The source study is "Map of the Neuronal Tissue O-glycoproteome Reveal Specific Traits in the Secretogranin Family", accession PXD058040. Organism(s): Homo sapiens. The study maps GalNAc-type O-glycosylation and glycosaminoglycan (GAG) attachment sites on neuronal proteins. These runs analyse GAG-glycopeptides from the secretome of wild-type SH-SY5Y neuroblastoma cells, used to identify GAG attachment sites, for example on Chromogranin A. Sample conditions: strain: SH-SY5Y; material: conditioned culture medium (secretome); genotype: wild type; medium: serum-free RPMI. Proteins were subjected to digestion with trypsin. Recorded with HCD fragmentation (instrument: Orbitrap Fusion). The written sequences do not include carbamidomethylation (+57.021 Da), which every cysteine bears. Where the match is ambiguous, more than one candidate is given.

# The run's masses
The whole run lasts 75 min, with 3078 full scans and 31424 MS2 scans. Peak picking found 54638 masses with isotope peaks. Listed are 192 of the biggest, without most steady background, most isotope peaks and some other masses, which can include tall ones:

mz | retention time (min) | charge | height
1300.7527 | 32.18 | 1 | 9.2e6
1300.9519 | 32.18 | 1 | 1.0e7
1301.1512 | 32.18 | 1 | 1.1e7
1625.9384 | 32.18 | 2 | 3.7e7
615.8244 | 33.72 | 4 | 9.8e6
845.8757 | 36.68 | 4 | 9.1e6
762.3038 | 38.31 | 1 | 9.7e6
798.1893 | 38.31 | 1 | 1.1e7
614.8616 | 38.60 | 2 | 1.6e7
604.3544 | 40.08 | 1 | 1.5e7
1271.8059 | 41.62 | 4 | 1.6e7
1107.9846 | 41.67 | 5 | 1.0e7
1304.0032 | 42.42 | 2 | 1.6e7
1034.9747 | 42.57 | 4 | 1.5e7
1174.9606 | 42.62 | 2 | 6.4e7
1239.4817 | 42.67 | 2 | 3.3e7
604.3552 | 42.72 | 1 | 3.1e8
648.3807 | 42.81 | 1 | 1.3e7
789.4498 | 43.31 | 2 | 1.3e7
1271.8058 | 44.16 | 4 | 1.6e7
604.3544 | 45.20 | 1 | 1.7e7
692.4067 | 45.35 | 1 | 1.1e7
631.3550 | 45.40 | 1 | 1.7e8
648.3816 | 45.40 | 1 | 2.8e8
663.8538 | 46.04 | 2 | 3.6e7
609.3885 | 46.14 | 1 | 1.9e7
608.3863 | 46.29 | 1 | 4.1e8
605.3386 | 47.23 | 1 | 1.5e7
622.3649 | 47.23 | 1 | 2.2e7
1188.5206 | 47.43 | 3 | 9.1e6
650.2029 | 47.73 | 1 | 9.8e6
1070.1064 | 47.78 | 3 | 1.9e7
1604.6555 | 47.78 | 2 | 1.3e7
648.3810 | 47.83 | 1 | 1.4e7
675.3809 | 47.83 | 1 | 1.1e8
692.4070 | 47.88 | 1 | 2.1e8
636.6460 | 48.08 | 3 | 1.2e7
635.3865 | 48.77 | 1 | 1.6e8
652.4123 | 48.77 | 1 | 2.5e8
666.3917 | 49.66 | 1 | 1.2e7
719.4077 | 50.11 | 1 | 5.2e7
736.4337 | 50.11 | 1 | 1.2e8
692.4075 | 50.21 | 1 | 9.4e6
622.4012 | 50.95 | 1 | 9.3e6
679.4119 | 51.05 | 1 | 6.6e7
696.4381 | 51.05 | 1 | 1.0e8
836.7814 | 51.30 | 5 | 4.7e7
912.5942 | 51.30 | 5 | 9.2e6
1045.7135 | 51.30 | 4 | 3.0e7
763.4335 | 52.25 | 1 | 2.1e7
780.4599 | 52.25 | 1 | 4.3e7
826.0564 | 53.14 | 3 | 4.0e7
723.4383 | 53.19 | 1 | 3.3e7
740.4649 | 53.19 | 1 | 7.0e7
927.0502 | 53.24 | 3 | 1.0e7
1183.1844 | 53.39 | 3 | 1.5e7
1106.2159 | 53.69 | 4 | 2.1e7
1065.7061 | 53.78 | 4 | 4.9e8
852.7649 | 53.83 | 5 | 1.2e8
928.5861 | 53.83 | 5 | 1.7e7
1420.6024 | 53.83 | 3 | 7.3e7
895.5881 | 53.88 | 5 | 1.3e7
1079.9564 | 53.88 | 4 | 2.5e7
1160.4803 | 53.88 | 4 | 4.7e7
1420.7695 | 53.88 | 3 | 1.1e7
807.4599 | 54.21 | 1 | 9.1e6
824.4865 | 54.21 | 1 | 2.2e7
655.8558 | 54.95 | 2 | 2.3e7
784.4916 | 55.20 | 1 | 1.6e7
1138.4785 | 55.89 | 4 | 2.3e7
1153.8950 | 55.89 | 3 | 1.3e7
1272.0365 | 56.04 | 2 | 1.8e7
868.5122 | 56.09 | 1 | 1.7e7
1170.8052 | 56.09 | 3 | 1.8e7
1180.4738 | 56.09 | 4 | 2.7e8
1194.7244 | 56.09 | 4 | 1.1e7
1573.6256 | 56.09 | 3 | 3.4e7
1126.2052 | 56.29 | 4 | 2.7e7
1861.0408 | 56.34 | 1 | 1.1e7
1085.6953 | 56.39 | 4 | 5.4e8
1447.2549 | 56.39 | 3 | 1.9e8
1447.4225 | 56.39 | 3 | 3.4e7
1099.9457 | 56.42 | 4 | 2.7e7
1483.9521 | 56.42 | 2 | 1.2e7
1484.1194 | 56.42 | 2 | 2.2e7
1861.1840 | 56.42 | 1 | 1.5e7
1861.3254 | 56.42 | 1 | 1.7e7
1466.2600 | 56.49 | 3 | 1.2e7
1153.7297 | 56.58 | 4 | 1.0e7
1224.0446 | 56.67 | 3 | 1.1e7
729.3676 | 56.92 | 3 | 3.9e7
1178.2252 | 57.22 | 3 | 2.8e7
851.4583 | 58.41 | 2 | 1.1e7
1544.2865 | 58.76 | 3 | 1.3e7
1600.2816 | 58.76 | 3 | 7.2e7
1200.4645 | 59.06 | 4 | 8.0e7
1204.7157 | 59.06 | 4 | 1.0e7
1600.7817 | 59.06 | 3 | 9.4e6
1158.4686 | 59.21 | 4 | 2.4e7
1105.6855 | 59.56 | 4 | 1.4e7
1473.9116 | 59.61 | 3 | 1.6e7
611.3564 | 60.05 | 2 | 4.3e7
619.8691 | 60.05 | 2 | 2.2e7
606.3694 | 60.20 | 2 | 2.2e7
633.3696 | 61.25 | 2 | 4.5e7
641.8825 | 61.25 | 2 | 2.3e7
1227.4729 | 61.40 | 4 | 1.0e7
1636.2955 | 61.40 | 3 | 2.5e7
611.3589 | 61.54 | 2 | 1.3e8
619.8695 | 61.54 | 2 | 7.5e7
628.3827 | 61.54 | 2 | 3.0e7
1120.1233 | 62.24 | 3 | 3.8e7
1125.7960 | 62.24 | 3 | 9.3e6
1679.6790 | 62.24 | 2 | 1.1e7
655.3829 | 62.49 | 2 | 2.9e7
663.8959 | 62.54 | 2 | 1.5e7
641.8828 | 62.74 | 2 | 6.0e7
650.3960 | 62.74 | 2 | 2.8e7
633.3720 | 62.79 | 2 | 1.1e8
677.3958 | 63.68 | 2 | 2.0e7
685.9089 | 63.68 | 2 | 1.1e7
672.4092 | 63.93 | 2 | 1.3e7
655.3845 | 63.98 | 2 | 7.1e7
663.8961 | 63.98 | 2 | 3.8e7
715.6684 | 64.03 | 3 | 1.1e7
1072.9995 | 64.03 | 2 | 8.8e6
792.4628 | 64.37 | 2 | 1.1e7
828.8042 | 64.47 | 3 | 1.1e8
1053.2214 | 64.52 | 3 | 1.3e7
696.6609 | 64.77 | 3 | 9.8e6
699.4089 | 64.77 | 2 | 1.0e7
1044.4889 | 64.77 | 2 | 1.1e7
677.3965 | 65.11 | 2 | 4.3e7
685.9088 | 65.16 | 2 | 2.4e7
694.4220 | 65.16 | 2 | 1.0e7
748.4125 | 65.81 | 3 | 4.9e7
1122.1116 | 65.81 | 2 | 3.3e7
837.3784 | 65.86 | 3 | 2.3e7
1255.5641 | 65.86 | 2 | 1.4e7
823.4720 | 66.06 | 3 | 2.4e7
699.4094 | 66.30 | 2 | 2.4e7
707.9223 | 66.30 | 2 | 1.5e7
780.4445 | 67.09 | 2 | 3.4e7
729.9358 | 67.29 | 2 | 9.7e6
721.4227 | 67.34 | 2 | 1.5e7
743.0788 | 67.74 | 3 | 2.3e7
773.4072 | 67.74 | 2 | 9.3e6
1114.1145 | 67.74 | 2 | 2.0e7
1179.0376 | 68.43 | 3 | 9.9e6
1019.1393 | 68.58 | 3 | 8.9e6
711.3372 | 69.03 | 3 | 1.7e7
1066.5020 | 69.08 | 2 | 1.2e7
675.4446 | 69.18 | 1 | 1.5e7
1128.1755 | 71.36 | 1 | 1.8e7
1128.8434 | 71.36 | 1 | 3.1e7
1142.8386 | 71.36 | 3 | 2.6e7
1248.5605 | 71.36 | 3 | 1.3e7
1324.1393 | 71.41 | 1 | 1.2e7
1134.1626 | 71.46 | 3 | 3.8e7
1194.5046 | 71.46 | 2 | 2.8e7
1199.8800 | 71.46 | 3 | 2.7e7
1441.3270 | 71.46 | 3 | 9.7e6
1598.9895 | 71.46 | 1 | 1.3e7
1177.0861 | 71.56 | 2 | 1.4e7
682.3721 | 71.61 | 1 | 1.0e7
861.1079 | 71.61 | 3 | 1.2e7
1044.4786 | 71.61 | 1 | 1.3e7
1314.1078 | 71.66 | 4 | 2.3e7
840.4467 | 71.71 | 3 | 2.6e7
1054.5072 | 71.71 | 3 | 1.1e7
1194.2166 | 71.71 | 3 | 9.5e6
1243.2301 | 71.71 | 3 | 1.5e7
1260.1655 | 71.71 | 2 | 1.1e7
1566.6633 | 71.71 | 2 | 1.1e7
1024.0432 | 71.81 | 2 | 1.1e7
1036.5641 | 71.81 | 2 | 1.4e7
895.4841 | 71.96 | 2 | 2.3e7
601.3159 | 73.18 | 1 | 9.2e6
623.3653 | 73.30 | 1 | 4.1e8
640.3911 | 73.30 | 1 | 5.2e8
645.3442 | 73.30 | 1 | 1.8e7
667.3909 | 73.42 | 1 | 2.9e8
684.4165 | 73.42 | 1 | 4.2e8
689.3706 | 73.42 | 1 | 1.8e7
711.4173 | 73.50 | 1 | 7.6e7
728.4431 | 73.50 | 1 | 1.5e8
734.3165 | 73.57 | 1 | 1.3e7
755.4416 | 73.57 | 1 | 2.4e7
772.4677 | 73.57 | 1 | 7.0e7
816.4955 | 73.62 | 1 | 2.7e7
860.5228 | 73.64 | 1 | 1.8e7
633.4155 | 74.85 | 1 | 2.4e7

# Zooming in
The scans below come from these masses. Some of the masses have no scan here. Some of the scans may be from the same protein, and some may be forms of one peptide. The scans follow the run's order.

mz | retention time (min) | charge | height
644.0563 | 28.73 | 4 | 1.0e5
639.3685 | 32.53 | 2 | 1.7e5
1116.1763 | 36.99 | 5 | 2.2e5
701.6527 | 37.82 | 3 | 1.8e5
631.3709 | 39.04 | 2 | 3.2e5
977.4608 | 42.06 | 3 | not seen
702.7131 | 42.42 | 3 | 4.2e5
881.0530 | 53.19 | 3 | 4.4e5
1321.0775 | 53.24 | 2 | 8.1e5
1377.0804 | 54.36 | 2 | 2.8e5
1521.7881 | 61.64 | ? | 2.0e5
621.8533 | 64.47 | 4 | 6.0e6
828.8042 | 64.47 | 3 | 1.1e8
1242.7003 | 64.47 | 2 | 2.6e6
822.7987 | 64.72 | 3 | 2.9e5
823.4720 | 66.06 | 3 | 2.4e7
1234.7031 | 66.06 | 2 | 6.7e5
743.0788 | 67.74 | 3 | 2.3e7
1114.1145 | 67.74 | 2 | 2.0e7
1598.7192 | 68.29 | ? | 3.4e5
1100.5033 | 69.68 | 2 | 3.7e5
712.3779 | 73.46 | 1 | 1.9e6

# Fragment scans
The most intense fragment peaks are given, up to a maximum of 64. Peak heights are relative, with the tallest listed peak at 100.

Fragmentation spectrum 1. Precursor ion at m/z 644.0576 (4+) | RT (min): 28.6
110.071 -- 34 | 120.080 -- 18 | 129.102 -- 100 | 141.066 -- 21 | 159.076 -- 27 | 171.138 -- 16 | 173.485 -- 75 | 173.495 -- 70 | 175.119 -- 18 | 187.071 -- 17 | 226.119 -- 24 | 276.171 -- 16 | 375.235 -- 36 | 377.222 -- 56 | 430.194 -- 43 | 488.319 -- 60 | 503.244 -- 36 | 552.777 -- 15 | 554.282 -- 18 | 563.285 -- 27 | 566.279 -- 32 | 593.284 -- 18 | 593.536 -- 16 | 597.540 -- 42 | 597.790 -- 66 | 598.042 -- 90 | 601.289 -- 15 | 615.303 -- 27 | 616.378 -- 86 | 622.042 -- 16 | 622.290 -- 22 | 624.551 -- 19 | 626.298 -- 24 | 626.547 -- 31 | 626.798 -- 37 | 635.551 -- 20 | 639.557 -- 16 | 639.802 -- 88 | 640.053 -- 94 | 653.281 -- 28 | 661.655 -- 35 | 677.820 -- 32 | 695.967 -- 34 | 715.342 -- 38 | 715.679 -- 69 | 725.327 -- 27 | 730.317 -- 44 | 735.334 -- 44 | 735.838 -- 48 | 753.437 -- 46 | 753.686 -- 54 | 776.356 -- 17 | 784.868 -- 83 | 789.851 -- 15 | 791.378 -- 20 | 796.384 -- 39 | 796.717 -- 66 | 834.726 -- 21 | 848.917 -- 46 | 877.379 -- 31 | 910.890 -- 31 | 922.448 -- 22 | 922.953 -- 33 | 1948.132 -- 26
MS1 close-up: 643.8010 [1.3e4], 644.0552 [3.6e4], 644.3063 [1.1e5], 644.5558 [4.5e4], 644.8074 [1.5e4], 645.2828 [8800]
Call: ADKDYHFKVDNDENEHQLSLR
Match confidence: secure
Not ruled out: none
Protein: Nucleophosmin (NPM1, P06748)
Interpreted peaks:
- 175.12: y1
- 375.24: y3
- 488.32: y4
- 616.38: y5
- 753.44: y6
- 377.22: y6++
- 563.29: y9++
- 677.82: y11++
- 735.33: y12++
- 784.87: y13++
- 848.92: y14++
- 566.28: y14+++
- 922.45: y15++
- 615.30: y15+++
- 715.34: y17+++
- 753.69: y18+++
- 796.38: y19+++
- 597.54: y19++++
- 834.73: y20+++
- 626.30: y20++++
- 187.07: b2
- 430.19: b4
- 730.32: b6
- 877.38: b7
- 503.24: b8++
- 552.78: b9++
- 910.89: b15++
- 653.28: b16+++
- 695.97: b17+++
- 554.28: y9-H2O++
- 776.36: y13-NH3++
- 601.29: b10-H2O++
- 159.08: a2
- 639.56: precursor-H2O++++
- 639.80: precursor-NH3++++
- 276.17: internal-FK
- 110.07: imm(H)
- 120.08: imm(F)
- 597.79: y19++++ iso1
- 598.04: y19++++ iso2
- 626.55: y20++++ iso1
- 626.80: y20++++ iso2
- 640.05: precursor-NH3++++ iso1
- 715.68: y17+++ iso1
- 735.84: y12++ iso1
- 796.72: y19+++ iso1
- 922.95: y15++ iso1

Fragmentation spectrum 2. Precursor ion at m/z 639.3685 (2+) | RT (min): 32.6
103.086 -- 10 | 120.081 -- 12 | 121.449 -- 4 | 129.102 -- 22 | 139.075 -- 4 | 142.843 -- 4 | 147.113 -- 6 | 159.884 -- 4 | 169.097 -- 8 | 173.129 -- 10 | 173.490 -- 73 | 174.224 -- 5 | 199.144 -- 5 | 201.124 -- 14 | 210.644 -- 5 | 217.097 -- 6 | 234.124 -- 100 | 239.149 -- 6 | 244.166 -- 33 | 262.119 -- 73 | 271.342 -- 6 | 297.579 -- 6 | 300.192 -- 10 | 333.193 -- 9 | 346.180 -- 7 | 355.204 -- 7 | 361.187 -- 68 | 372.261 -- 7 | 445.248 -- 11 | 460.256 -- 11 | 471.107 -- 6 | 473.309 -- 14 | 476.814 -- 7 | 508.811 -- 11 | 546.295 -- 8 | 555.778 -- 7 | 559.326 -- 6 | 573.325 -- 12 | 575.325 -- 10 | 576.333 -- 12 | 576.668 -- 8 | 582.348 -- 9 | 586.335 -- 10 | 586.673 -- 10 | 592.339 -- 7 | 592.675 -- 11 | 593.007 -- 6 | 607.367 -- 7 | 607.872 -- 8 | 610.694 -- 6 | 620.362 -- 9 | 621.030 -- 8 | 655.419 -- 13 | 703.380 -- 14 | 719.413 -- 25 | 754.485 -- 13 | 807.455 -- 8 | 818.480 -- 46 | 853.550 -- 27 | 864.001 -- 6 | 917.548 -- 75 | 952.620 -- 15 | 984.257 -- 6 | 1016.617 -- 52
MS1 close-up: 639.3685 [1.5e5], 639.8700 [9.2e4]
Call: NFVVVM(+15.99)VTKPK
Match confidence: secure
Not ruled out: none
Protein: UV excision repair protein RAD23 homolog B (RAD23B, P54727)
Interpreted peaks:
- 147.11: y1
- 244.17: y2
- 372.26: y3
- 473.31: y4
- 719.41: y6
- 818.48: y7
- 917.55: y8
- 1016.62: y9
- 508.81: y9++
- 582.35: y10++
- 262.12: b2
- 361.19: b3
- 460.26: b4
- 559.33: b5
- 129.10: y1-H2O
- 655.42: y6-CH4SO
- 754.49: y7-CH4SO
- 853.55: y8-CH4SO
- 952.62: y9-CH4SO
- 476.81: y9-CH4SO++
- 234.12: a2
- 333.19: a3
- 607.37: precursor-CH4SO++
- 173.13: internal-VT-CO
- 199.14: internal-VV
- 201.12: internal-VT
- 346.18: internal-VVM(+15.99)
- 445.25: internal-VVVM(+15.99)
- 120.08: imm(F)
- 607.87: precursor-CH4SO++ iso1

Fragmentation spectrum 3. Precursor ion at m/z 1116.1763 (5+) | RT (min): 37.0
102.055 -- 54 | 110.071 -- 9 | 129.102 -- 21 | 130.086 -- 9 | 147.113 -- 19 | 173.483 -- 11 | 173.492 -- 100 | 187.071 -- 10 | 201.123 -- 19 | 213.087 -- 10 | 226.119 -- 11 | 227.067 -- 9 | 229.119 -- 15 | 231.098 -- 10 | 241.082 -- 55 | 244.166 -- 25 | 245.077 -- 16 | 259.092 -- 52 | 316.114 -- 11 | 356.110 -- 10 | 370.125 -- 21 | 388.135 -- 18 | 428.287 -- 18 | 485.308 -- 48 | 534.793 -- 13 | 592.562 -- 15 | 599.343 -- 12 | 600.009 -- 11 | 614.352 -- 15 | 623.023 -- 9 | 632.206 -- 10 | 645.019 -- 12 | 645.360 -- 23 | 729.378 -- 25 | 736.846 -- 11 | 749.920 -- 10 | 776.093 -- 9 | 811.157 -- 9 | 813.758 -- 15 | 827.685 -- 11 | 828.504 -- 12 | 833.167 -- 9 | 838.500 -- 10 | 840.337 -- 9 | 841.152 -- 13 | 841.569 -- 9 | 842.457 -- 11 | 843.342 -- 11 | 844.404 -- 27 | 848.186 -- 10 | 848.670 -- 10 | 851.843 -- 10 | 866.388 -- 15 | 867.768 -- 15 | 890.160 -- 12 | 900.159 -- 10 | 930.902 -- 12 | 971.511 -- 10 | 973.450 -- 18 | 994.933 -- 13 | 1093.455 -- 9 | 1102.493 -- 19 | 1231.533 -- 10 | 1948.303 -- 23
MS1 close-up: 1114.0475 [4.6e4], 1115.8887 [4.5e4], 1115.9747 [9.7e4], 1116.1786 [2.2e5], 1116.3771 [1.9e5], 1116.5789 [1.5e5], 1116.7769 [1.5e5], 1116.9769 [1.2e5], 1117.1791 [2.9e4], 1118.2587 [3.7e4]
Call: not identified

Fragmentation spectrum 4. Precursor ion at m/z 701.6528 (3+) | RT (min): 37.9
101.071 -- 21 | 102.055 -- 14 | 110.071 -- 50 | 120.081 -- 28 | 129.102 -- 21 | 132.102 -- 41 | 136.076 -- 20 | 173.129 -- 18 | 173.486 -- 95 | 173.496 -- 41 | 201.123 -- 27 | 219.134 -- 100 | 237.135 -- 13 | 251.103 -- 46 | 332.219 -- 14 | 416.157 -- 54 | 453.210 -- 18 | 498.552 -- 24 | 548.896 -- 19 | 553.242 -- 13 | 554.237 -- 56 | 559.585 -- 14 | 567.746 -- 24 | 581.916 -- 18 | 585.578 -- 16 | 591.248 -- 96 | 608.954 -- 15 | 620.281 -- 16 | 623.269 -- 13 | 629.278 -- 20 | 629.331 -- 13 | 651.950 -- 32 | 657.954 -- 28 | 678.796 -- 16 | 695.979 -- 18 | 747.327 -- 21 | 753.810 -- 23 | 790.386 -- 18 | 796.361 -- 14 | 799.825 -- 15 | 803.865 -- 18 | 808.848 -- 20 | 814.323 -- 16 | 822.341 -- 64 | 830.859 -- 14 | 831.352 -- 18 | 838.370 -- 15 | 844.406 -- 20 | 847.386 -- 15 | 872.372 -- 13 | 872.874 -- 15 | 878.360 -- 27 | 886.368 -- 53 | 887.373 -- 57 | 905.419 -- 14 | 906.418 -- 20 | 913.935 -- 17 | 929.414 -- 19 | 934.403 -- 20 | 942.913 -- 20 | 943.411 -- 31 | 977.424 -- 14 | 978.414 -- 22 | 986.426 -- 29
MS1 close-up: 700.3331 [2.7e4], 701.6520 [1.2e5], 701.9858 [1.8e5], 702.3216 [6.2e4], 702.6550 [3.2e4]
Call: DYHFKVDNDENEHQLSL
Match confidence: secure
Not ruled out: none
Protein: Nucleophosmin (NPM1, P06748)
Interpreted peaks:
- 132.10: y1
- 219.13: y2
- 332.22: y3
- 844.41: y14++
- 608.95: y15+++
- 416.16: b3
- 790.39: b6
- 905.42: b7
- 453.21: b7++
- 567.75: b9++
- 753.81: b12++
- 822.34: b13++
- 886.37: b14++
- 942.91: b15++
- 986.43: b16++
- 201.12: y2-H2O
- 934.40: b15-NH3++
- 977.42: b16-H2O++
- 251.10: a2
- 695.98: precursor-NH3+++
- 101.07: imm(Q)
- 102.06: imm(E)
- 110.07: imm(H)
- 120.08: imm(F)
- 136.08: imm(Y)
- 943.41: b15++ iso1

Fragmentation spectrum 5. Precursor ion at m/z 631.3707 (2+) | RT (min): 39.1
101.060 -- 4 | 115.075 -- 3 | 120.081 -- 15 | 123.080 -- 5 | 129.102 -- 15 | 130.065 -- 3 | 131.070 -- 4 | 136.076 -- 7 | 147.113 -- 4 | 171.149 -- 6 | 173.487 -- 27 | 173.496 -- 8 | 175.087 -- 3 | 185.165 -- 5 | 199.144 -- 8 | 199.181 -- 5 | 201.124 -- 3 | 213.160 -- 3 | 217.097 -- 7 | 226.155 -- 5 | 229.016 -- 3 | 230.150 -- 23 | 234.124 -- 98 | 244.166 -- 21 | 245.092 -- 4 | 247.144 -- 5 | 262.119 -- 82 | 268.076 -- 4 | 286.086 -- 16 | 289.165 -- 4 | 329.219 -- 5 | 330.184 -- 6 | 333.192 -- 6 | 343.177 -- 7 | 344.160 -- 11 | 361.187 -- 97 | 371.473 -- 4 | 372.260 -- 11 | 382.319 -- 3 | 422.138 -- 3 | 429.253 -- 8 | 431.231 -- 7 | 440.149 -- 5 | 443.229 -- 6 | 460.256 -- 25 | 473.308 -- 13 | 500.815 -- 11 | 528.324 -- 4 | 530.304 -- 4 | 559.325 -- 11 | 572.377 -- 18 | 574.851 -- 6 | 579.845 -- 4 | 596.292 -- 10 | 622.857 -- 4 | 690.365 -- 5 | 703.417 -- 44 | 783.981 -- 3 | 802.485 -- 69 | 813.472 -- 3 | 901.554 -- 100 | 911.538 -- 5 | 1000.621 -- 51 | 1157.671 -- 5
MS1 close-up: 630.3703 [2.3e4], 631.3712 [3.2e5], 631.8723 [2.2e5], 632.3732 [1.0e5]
Relative to scan 2, this peptide measures about 16.00 Da lighter. Shared peaks include scan 2's b2, b3, b4, b5, y1, y2, y3 and y4. Shifted by that mass, divided by the ion's charge: scan 2's y6 to 703.42, y7 to 802.49, y8 to 901.55, y9 to 1000.62, y9++ to 500.82.
Call: NFVVVMVTKPK
Match confidence: secure
Not ruled out: none
Protein: UV excision repair protein RAD23 homolog B (RAD23B, P54727)
Interpreted peaks:
- 147.11: y1
- 244.17: y2
- 372.26: y3
- 473.31: y4
- 572.38: y5
- 703.42: y6
- 802.49: y7
- 901.55: y8
- 1000.62: y9
- 500.82: y9++
- 262.12: b2
- 361.19: b3
- 460.26: b4
- 559.33: b5
- 690.37: b6
- 129.10: y1-H2O
- 226.16: y2-H2O
- 245.09: b2-NH3
- 343.18: b3-H2O
- 344.16: b3-NH3
- 443.23: b4-NH3
- 234.12: a2
- 333.19: a3
- 622.86: precursor-NH3++
- 171.15: internal-VV-CO
- 199.14: internal-VV
- 201.12: internal-VT
- 230.15: internal-TK
- 247.14: internal-FV
- 329.22: internal-VTK
- 330.18: internal-VVM
- 429.25: internal-VVVM
- 431.23: internal-VMVT
- 120.08: imm(F)

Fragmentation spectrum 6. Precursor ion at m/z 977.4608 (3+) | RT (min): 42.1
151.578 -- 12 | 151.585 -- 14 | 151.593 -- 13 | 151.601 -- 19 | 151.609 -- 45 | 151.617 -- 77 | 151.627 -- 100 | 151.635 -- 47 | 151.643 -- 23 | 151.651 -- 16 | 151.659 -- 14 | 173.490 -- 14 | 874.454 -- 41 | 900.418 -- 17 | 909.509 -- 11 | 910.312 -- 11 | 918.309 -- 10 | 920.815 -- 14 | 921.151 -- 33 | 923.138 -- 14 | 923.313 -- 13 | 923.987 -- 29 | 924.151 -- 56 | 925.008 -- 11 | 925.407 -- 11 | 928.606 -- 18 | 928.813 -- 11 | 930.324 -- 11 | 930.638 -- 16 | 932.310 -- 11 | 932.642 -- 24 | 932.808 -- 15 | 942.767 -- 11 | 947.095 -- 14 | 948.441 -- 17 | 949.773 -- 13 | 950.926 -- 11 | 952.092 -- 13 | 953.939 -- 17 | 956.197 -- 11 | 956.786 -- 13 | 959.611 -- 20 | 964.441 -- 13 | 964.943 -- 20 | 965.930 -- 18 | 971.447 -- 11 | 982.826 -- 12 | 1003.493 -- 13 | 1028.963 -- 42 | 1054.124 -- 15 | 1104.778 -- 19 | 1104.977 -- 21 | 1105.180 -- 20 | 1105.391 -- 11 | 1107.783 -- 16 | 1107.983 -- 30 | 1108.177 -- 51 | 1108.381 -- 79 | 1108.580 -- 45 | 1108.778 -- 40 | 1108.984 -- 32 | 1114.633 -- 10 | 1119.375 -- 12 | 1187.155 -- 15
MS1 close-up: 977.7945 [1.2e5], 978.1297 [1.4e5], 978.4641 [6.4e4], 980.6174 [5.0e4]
Call: LLQIIDRDGEEEEEEEEPLDESSVK
Match confidence: uncertain
Not ruled out: none
Protein: Beta-catenin-like protein 1 (CTNNBL1, Q8WYA6), if the peptide is right
Interpreted peaks:
- 874.45: y8
- 1003.49: y9
- 964.44: b16++
- 1028.96: b17++
- 1108.98: y19-H2O++
- 971.45: precursor-H2O+++
- 964.94: b16++ iso1

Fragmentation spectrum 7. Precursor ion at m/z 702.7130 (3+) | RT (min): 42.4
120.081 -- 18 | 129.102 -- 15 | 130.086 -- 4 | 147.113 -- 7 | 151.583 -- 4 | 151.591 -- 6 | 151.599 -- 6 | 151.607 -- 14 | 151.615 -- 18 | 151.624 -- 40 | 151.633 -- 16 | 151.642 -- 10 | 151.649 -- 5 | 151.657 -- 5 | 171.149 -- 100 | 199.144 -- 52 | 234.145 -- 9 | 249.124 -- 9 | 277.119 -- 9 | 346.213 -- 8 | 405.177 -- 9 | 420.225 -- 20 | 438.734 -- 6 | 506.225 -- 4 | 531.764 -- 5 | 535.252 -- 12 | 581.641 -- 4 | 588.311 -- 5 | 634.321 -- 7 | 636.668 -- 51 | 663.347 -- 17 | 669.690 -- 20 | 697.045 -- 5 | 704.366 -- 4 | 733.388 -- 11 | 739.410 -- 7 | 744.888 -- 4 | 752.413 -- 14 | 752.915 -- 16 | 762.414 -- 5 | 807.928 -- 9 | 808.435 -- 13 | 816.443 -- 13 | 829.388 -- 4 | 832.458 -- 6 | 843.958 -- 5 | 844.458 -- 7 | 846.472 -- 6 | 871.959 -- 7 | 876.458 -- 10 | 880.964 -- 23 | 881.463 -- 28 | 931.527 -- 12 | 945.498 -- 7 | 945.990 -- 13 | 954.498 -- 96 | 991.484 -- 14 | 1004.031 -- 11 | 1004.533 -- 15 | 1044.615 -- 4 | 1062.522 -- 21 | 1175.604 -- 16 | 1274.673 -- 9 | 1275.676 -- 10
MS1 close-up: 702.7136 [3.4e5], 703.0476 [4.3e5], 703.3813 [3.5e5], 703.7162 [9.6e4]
Call: VVFEQTKVIADNVKDWSK
Match confidence: secure
Not ruled out: none
Protein: Triosephosphate isomerase (TPI1, P60174)
Interpreted peaks:
- 147.11: y1
- 234.15: y2
- 420.23: y3
- 535.25: y4
- 663.35: y5
- 762.41: y6
- 876.46: y7
- 438.73: y7++
- 991.48: y8
- 1062.52: y9
- 531.76: y9++
- 1175.60: y10
- 588.31: y10++
- 1274.67: y11
- 752.41: y13++
- 816.44: y14++
- 880.96: y15++
- 954.50: y16++
- 636.67: y16+++
- 1004.03: y17++
- 669.69: y17+++
- 199.14: b2
- 346.21: b3
- 704.37: b6
- 832.46: b7
- 931.53: b8
- 1044.62: b9
- 843.96: b15++
- 129.10: y1-H2O
- 130.09: y1-NH3
- 807.93: y14-NH3++
- 871.96: y15-H2O++
- 945.50: y16-H2O++
- 945.99: y16-NH3++
- 171.15: a2
- 697.05: precursor-NH3+++
- 249.12: internal-FE-CO
- 277.12: internal-FE
- 405.18: internal-FEQ
- 506.23: internal-FEQT
- 120.08: imm(F)
- 752.92: y13++ iso1
- 808.44: y14-NH3++ iso1
- 844.46: b15++ iso1
- 881.46: y15++ iso1
- 1004.53: y17++ iso1
- 1275.68: y11 iso1

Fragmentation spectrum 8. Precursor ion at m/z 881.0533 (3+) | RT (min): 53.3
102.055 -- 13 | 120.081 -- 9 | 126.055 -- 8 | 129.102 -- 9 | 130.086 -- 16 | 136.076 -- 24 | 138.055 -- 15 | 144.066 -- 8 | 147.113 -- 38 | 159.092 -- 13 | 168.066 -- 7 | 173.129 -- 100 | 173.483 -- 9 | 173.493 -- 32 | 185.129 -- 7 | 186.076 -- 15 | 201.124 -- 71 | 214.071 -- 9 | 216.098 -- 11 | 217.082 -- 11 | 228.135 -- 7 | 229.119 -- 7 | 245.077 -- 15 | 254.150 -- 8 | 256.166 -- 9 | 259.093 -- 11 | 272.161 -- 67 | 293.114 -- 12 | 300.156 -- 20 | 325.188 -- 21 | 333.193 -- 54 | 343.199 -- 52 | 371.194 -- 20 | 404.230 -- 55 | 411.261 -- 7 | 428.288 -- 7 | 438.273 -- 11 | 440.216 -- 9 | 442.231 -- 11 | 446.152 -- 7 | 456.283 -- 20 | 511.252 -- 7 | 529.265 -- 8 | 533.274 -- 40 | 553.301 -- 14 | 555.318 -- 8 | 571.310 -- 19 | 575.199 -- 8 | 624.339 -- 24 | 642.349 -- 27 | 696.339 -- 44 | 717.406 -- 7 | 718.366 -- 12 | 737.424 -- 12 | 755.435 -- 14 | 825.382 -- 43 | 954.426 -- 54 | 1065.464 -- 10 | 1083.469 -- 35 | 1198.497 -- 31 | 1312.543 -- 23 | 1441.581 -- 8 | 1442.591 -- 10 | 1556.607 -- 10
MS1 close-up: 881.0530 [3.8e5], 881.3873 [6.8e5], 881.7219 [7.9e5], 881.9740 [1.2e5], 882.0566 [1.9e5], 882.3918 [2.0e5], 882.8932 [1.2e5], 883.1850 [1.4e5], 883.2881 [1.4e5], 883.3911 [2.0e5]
Call: SLAALDALNTDDENDEEEYEAWK
Match confidence: secure
Not ruled out: none
Protein: Microfibrillar-associated protein 1 (MFAP1, P55081)
Interpreted peaks:
- 147.11: y1
- 333.19: y2
- 404.23: y3
- 533.27: y4
- 696.34: y5
- 825.38: y6
- 954.43: y7
- 1083.47: y8
- 1198.50: y9
- 1312.54: y10
- 1441.58: y11
- 1556.61: y12
- 201.12: b2
- 272.16: b3
- 343.20: b4
- 456.28: b5
- 571.31: b6
- 642.35: b7
- 755.44: b8
- 129.10: y1-H2O
- 130.09: y1-NH3
- 1065.46: y8-H2O
- 254.15: b3-H2O
- 325.19: b4-H2O
- 438.27: b5-H2O
- 553.30: b6-H2O
- 624.34: b7-H2O
- 737.42: b8-H2O
- 173.13: a2
- 428.29: a5
- 185.13: internal-LA
- 216.10: internal-NT
- 217.08: internal-TD
- 228.14: internal-LN
- 229.12: internal-LD
- 245.08: internal-DE
- 256.17: internal-LAA
- 259.09: internal-EE
- 293.11: internal-EY
- 300.16: internal-ALD
- 371.19: internal-AALD
- 446.15: internal-NTDD
- 102.06: imm(E)
- 136.08: imm(Y)
- 159.09: imm(W)
- 1442.59: y11 iso1

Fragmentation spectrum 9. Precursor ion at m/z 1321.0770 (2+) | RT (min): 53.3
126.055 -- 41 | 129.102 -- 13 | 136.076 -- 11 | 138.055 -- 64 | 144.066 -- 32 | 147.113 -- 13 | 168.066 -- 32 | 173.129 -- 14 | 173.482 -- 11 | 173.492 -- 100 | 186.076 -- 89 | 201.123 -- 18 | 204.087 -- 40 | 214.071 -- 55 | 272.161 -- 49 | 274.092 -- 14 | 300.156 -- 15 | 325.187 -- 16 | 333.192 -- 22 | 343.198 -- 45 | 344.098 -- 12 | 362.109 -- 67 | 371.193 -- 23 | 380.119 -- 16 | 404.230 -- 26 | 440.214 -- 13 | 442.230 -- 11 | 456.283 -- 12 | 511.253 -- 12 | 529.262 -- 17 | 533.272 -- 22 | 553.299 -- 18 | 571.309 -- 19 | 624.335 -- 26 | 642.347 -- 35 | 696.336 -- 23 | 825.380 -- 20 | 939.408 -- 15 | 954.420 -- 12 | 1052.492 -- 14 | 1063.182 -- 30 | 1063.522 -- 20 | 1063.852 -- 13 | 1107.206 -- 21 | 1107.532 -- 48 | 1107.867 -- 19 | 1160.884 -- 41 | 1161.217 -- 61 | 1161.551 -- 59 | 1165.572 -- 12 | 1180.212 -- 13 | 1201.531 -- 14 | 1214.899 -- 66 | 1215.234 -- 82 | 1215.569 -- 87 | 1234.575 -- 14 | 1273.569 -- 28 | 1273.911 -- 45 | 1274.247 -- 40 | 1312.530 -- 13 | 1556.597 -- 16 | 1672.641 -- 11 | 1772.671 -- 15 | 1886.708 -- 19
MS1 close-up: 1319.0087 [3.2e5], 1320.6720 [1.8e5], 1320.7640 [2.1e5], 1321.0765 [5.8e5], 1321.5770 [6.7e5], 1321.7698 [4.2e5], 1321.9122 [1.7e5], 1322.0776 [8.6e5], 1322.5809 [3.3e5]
The same neutral mass as scan 8, in a different charge state and at about the same time. Shared peaks include that scan's y2, y3, y4, y5, y6, y7, y10 and y12.
Call: SLAALDALNTDDENDEEEYEAWK
Match confidence: secure
Not ruled out: none
Protein: Microfibrillar-associated protein 1 (MFAP1, P55081)
Interpreted peaks:
- 147.11: y1
- 333.19: y2
- 404.23: y3
- 533.27: y4
- 696.34: y5
- 825.38: y6
- 954.42: y7
- 1312.53: y10
- 1556.60: y12
- 1772.67: y14
- 1886.71: y15
- 201.12: b2
- 272.16: b3
- 343.20: b4
- 456.28: b5
- 571.31: b6
- 642.35: b7
- 129.10: y1-H2O
- 325.19: b4-H2O
- 553.30: b6-H2O
- 624.34: b7-H2O
- 173.13: a2
- 300.16: internal-ALD
- 371.19: internal-AALD
- 136.08: imm(Y)

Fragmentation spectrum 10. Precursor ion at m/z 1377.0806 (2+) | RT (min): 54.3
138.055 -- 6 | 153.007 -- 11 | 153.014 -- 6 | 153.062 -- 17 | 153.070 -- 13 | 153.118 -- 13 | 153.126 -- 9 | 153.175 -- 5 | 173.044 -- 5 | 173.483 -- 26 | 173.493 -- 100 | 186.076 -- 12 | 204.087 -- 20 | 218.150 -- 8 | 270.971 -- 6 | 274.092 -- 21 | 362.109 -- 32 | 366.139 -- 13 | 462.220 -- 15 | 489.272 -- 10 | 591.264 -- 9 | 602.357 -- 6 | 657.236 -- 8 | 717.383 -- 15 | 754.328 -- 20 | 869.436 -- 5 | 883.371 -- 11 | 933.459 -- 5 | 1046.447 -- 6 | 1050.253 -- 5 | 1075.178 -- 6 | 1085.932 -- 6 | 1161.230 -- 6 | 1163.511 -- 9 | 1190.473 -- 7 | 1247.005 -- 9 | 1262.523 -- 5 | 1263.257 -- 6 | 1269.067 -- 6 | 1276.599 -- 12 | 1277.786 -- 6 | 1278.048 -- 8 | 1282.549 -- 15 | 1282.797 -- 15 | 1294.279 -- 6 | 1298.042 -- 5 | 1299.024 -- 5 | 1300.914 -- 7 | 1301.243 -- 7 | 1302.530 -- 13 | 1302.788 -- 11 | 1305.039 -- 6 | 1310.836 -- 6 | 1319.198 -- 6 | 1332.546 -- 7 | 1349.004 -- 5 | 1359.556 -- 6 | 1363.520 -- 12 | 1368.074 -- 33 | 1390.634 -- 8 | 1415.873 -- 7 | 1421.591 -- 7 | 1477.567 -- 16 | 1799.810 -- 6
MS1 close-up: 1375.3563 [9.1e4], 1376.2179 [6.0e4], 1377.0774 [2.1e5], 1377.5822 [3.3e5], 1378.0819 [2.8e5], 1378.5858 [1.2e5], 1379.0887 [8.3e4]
Call: IFLDLDTDDDLNSDDYEYEDEAK
Match confidence: secure
Not ruled out: none
Protein: Ubiquitin carboxyl-terminal hydrolase 13 (USP13, Q92995)
Interpreted peaks:
- 218.15: y2
- 462.22: y4
- 591.26: y5
- 754.33: y6
- 883.37: y7
- 1363.52: y11
- 1477.57: y12
- 1190.47: y20++
- 1247.01: y21++
- 489.27: b4
- 602.36: b5
- 717.38: b6
- 933.46: b8
- 1163.51: b10
- 1276.60: b11
- 1390.63: b12
- 1368.07: precursor-H2O++

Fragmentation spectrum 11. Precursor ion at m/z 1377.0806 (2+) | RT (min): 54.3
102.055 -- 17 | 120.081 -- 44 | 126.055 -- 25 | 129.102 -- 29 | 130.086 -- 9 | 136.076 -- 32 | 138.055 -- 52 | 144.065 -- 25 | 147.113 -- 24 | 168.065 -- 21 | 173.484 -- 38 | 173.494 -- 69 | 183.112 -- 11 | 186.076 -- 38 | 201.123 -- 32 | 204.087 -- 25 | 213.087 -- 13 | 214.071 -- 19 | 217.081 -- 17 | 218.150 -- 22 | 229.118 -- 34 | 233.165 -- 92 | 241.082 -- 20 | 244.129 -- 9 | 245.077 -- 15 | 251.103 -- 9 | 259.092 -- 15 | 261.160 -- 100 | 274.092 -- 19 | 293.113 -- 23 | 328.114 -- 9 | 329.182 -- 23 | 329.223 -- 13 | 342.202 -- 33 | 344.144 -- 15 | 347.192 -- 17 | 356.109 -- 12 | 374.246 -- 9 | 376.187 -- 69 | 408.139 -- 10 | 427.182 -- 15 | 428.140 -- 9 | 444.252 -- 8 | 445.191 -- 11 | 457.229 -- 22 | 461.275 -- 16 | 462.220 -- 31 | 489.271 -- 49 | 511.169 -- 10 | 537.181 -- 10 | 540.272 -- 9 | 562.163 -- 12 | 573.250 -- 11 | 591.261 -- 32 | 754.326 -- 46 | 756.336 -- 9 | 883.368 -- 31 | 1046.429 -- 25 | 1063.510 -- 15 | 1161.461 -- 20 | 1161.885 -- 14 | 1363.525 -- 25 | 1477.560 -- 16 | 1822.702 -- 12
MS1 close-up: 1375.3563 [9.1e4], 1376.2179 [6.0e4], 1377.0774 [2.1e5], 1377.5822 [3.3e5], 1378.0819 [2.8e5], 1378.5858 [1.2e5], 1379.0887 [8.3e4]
The same precursor as scan 10 and at about the same time. Shared peaks include scan 10's b4, y2, y4, y5, y6, y7, y11 and y12.
Call: IFLDLDTDDDLNSDDYEYEDEAK
Match confidence: secure
Not ruled out: none
Protein: Ubiquitin carboxyl-terminal hydrolase 13 (USP13, Q92995)
Interpreted peaks:
- 147.11: y1
- 218.15: y2
- 347.19: y3
- 462.22: y4
- 591.26: y5
- 754.33: y6
- 883.37: y7
- 1046.43: y8
- 1161.46: y9
- 1363.53: y11
- 1477.56: y12
- 261.16: b2
- 374.25: b3
- 489.27: b4
- 129.10: y1-H2O
- 130.09: y1-NH3
- 201.12: y2-NH3
- 329.18: y3-H2O
- 445.19: y4-NH3
- 573.25: y5-H2O
- 233.17: a2
- 461.28: a4
- 217.08: internal-DT
- 229.12: internal-LD
- 245.08: internal-ED
- 293.11: internal-YE
- 342.20: internal-LDL
- 344.14: internal-DLD
- 376.19: internal-FLD
- 408.14: internal-DYE
- 457.23: internal-LDLD
- 537.18: internal-EYED
- 102.06: imm(E)
- 120.08: imm(F)
- 136.08: imm(Y)

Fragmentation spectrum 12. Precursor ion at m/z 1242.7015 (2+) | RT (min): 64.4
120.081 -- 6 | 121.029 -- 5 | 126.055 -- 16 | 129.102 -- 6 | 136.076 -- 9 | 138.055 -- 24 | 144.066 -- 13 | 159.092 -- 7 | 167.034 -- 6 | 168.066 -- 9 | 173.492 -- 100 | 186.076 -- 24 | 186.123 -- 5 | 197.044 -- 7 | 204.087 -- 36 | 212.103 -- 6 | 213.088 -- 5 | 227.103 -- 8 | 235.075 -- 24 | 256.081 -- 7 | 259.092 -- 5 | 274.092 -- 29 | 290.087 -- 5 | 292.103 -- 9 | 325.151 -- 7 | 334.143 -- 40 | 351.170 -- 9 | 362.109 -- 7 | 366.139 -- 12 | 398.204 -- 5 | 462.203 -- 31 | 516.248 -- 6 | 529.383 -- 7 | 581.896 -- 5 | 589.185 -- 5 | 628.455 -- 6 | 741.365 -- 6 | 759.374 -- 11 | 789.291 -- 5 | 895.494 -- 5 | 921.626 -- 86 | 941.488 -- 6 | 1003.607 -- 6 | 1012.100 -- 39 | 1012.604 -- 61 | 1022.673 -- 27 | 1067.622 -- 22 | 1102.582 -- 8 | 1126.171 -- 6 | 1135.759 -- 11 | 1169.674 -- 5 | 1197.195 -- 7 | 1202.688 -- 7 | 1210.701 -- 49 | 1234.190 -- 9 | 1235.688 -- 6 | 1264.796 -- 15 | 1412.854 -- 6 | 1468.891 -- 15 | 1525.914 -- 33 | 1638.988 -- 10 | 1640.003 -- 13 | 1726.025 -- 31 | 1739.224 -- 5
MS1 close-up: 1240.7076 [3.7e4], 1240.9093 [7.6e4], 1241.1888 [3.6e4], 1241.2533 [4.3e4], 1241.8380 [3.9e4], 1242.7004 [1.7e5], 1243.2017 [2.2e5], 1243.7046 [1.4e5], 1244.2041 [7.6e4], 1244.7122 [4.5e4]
Call: M(+15.99)SVQPTVSLGGFEITPPVVLRLK
Match confidence: secure
Not ruled out: none
Protein: Nucleophosmin (NPM1, P06748)
Interpreted peaks:
- 529.38: y4
- 628.46: y5
- 921.63: y8
- 1022.67: y9
- 1135.76: y10
- 1264.80: y11
- 1468.89: y13
- 1525.91: y14
- 1638.99: y15
- 1726.03: y16
- 1012.10: y19++
- 235.08: b2
- 334.14: b3
- 462.20: b4
- 759.37: b7
- 129.10: y1-H2O
- 1067.62: y20-NH3++
- 398.20: b4-CH4SO
- 741.37: b7-H2O
- 895.49: b9-CH4SO
- 1210.70: precursor-CH4SO++
- 1234.19: precursor-NH3++
- 120.08: imm(F)
- 1012.60: y19++ iso1
- 1640.00: y15 iso1

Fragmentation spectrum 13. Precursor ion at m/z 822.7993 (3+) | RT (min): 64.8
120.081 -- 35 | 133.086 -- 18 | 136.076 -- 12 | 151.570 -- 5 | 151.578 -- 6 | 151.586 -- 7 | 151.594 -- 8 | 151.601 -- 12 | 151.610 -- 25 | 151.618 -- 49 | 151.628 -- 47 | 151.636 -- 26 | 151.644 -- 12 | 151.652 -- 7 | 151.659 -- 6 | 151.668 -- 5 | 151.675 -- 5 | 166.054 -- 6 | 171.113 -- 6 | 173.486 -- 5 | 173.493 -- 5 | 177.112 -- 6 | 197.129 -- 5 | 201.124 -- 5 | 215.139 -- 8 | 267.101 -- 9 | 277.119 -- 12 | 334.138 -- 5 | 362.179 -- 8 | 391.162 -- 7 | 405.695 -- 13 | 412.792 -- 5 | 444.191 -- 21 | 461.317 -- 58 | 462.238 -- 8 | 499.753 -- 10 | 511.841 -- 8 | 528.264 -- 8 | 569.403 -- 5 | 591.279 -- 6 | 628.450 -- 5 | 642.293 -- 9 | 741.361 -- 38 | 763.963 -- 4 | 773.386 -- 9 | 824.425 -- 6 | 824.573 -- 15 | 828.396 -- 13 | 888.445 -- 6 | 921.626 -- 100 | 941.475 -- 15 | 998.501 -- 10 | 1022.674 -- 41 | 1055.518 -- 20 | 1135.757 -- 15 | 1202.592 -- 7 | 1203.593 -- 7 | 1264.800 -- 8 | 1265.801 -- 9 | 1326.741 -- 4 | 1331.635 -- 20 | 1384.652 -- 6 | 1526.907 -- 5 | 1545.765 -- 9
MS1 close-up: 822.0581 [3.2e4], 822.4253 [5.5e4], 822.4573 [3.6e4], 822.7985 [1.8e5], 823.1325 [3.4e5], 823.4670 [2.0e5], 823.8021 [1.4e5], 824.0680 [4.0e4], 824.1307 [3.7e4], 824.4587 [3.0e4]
Call: M(+15.99)S(-18.01)VQPTVSLGGFEITPPVVLRLK
Match confidence: outside chance
Not ruled out: M(+15.99)SVQPTVS(-18.01)LGGFEITPPVVLRLK [outside chance]; M(+15.99)SVQPT(-18.01)VSLGGFEITPPVVLRLK [outside chance]
The peaks do not settle the modification site.
Protein: Nucleophosmin (NPM1, P06748), if the peptide is right
Interpreted peaks under the best match:
- 628.45: y5
- 824.57: y7
- 412.79: y7++
- 921.63: y8
- 461.32: y8++
- 1022.67: y9
- 511.84: y9++
- 1135.76: y10
- 1264.80: y11
- 444.19: b4
- 642.29: b6
- 741.36: b7
- 828.40: b8
- 941.48: b9
- 998.50: b10
- 1055.52: b11
- 1202.59: b12
- 1331.64: b13
- 1545.77: b15
- 171.11: internal-LG
- 197.13: internal-PV
- 201.12: internal-TV
- 215.14: internal-IT
- 277.12: internal-FE
- 334.14: internal-GFE
- 391.16: internal-GGFE
- 120.08: imm(F)
- 1203.59: b12 iso1
- 1265.80: y11 iso1

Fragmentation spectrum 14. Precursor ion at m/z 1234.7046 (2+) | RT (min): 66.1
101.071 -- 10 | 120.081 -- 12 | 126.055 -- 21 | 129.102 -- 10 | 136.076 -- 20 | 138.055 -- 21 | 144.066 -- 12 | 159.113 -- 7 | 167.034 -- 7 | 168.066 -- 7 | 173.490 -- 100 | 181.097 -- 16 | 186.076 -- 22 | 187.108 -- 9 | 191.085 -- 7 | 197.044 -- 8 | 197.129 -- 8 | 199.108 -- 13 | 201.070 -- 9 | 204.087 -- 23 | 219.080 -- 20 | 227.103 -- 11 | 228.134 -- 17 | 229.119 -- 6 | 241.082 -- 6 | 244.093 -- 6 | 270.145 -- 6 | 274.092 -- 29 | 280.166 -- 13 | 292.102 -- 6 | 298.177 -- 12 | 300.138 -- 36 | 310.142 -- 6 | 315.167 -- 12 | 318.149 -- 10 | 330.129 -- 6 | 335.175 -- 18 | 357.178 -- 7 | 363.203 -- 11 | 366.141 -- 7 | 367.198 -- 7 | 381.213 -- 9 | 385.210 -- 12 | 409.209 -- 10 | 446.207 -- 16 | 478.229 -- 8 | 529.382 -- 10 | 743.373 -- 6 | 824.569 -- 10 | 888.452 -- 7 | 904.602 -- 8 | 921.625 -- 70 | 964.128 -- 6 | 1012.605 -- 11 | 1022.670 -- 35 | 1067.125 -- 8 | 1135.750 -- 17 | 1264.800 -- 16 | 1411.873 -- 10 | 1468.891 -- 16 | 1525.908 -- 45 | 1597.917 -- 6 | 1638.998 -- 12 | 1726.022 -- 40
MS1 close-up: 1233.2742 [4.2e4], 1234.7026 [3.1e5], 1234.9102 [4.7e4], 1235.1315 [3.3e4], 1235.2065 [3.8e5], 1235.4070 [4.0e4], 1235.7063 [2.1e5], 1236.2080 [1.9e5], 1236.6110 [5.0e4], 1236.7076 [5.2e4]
Against scan 12, this peptide measures about 15.99 Da lighter. Recurring here: scan 12's y8, y9, y10, y11, y13, y14, y15 and y16. Moved by the same mass: that scan's b2 to 219.08, b3 to 318.15, b4 to 446.21, b7 to 743.37.
Call: MSVQPTVSLGGFEITPPVVLRLK
Match confidence: secure
Not ruled out: none
Protein: Nucleophosmin (NPM1, P06748)
Interpreted peaks:
- 529.38: y4
- 824.57: y7
- 921.63: y8
- 1022.67: y9
- 1135.75: y10
- 1264.80: y11
- 1411.87: y12
- 1468.89: y13
- 1525.91: y14
- 1639.00: y15
- 1726.02: y16
- 219.08: b2
- 318.15: b3
- 446.21: b4
- 743.37: b7
- 129.10: y1-H2O
- 904.60: y8-NH3
- 1067.13: y20-H2O++
- 201.07: b2-H2O
- 300.14: b3-H2O
- 191.09: a2
- 159.11: internal-SV-CO
- 181.10: internal-PT-H2O
- 187.11: internal-SV
- 197.13: internal-PV
- 199.11: internal-PT
- 228.13: internal-VQ
- 280.17: internal-PTV-H2O
- 298.18: internal-PTV
- 315.17: internal-SVQ
- 385.21: internal-PTVS
- 101.07: imm(Q)
- 120.08: imm(F)

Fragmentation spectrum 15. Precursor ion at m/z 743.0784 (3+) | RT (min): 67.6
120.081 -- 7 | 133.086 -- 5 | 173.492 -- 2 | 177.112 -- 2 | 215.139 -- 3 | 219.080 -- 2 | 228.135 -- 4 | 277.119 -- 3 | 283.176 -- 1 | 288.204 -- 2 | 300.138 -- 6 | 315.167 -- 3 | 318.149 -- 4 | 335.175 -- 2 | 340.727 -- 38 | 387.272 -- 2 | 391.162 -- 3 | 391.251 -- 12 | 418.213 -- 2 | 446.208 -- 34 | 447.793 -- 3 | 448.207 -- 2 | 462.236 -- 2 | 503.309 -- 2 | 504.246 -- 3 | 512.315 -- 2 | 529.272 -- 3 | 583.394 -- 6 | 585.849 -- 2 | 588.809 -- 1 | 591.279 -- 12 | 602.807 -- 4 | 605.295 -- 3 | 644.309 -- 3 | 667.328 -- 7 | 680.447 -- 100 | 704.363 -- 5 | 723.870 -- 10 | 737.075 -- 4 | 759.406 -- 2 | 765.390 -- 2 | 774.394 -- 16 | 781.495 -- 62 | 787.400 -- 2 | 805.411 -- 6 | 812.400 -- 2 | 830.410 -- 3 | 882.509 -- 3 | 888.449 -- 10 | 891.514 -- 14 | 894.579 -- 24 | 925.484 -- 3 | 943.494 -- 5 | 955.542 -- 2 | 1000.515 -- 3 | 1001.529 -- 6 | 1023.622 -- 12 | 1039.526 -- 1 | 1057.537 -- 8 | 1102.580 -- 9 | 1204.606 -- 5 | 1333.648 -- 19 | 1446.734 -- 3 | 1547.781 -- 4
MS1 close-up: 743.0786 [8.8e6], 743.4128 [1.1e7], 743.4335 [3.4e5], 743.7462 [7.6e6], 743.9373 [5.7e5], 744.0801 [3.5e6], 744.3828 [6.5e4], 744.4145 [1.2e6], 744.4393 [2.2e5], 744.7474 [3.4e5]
Relative to scan 14, the neutral mass is about 241.18 Da lighter. Shared peaks include that scan's b2, b3 and b4. Moved by the same mass: that scan's y4 to 288.20 (y2 here), y7 to 583.39 (y5 here), y8 to 680.45 (y6 here), y9 to 781.50 (y7 here), y10 to 894.58 (y8 here).
Call: MSVQPTVSLGGFEITPPVVLR
Match confidence: secure
Not ruled out: none
Protein: Nucleophosmin (NPM1, P06748)
Interpreted peaks:
- 288.20: y2
- 387.27: y3
- 583.39: y5
- 680.45: y6
- 340.73: y6++
- 781.50: y7
- 391.25: y7++
- 894.58: y8
- 447.79: y8++
- 1023.62: y9
- 512.32: y9++
- 585.85: y10++
- 891.51: y17++
- 955.54: y18++
- 219.08: b2
- 318.15: b3
- 446.21: b4
- 644.31: b6
- 830.41: b8
- 943.49: b9
- 1000.52: b10
- 1057.54: b11
- 1204.61: b12
- 1333.65: b13
- 1446.73: b14
- 1547.78: b15
- 503.31: y9-H2O++
- 882.51: y17-H2O++
- 300.14: b3-H2O
- 812.40: b8-H2O
- 925.48: b9-H2O
- 1039.53: b11-H2O
- 418.21: a4
- 737.08: precursor-H2O+++
- 215.14: internal-IT
- 228.14: internal-VQ
- 277.12: internal-FE
- 315.17: internal-SVQ
- 391.16: internal-GGFE
- 120.08: imm(F)

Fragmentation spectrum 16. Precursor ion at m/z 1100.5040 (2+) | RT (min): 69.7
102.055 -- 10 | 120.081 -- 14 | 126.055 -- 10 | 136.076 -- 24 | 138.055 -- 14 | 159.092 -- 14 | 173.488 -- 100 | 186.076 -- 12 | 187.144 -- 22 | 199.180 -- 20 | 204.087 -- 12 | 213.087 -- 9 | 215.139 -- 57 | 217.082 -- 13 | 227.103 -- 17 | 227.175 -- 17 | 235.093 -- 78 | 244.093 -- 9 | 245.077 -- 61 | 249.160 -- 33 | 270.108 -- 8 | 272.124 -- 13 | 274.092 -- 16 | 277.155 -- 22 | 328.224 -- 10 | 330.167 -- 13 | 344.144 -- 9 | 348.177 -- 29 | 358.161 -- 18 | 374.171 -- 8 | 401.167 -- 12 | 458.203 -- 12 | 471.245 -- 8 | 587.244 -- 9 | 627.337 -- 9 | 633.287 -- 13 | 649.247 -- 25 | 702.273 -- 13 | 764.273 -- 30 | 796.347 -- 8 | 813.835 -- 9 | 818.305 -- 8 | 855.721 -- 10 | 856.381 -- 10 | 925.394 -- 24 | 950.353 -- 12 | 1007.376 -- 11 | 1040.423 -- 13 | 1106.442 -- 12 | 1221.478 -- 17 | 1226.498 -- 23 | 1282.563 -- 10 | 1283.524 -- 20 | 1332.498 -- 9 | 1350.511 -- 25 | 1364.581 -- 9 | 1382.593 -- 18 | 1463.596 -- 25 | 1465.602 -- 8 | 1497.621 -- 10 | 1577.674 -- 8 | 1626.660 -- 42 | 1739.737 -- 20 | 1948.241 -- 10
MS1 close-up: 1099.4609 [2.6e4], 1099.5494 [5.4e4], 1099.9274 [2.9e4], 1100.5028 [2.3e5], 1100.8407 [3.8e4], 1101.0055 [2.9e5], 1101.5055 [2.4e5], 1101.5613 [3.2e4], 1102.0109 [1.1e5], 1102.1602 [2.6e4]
Call: YLPDGSYEDWGVDELIITD
Match confidence: secure
Not ruled out: none
Protein: DNA-directed RNA polymerases I, II, and III subunit RPABC2 (POLR2F, P61218)
Interpreted peaks:
- 235.09: y2
- 348.18: y3
- 277.16: b2
- 633.29: b6
- 796.35: b7
- 925.39: b8
- 1040.42: b9
- 1226.50: b10
- 1283.52: b11
- 1382.59: b12
- 1497.62: b13
- 1626.66: b14
- 1739.74: b15
- 217.08: y2-H2O
- 330.17: y3-H2O
- 1364.58: b12-H2O
- 249.16: a2
- 270.11: internal-PDG
- 272.12: internal-GVD
- 328.22: internal-IIT
- 344.14: internal-VDE
- 358.16: internal-DEL
- 401.17: internal-GVDE
- 458.20: internal-DWGV
- 471.25: internal-DELI
- 649.25: internal-PDGSYE
- 102.06: imm(E)
- 136.08: imm(Y)
- 159.09: imm(W)

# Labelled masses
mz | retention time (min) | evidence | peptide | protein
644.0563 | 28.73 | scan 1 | ADKDYHFKVDNDENEHQLSLR | NPM1
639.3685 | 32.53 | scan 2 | NFVVVM(+15.99)VTKPK | RAD23B
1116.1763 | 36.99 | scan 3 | unknown | -
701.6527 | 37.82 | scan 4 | DYHFKVDNDENEHQLSL | NPM1
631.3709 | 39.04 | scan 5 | NFVVVMVTKPK | RAD23B
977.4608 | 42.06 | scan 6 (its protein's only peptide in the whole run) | LLQIIDRDGEEEEEEEEPLDESSVK (only a guess) | CTNNBL1, if the peptide is right (rests on one peptide)
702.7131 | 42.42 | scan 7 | VVFEQTKVIADNVKDWSK | TPI1
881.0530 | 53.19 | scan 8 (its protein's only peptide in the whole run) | SLAALDALNTDDENDEEEYEAWK | MFAP1 (rests on one peptide)
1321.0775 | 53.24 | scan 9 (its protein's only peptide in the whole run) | SLAALDALNTDDENDEEEYEAWK | MFAP1 (rests on one peptide)
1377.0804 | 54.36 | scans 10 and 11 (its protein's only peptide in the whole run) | IFLDLDTDDDLNSDDYEYEDEAK | USP13 (rests on one peptide)
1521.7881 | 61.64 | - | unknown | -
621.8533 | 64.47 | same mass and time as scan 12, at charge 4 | M(+15.99)SVQPTVSLGGFEITPPVVLRLK | NPM1
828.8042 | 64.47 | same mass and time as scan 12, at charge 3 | M(+15.99)SVQPTVSLGGFEITPPVVLRLK | NPM1
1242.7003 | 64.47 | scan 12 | M(+15.99)SVQPTVSLGGFEITPPVVLRLK | NPM1
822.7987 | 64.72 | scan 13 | M(+15.99)S(-18.01)VQPTVSLGGFEITPPVVLRLK (only a guess) | NPM1, if the peptide is right
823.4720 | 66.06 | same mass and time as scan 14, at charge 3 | MSVQPTVSLGGFEITPPVVLRLK | NPM1
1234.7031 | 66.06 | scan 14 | MSVQPTVSLGGFEITPPVVLRLK | NPM1
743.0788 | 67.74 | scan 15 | MSVQPTVSLGGFEITPPVVLR | NPM1
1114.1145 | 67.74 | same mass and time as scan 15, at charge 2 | MSVQPTVSLGGFEITPPVVLR | NPM1
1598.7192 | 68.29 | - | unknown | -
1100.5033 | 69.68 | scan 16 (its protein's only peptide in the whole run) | YLPDGSYEDWGVDELIITD | POLR2F (rests on one peptide)
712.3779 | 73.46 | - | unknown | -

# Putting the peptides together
- Scans 1, 4, 12, 14 and 15: 4 peptides of Nucleophosmin (NPM1, P06748). These scans cover residues 25-45 and 81-103 of its 294 residues. Scan 13 may belong here too.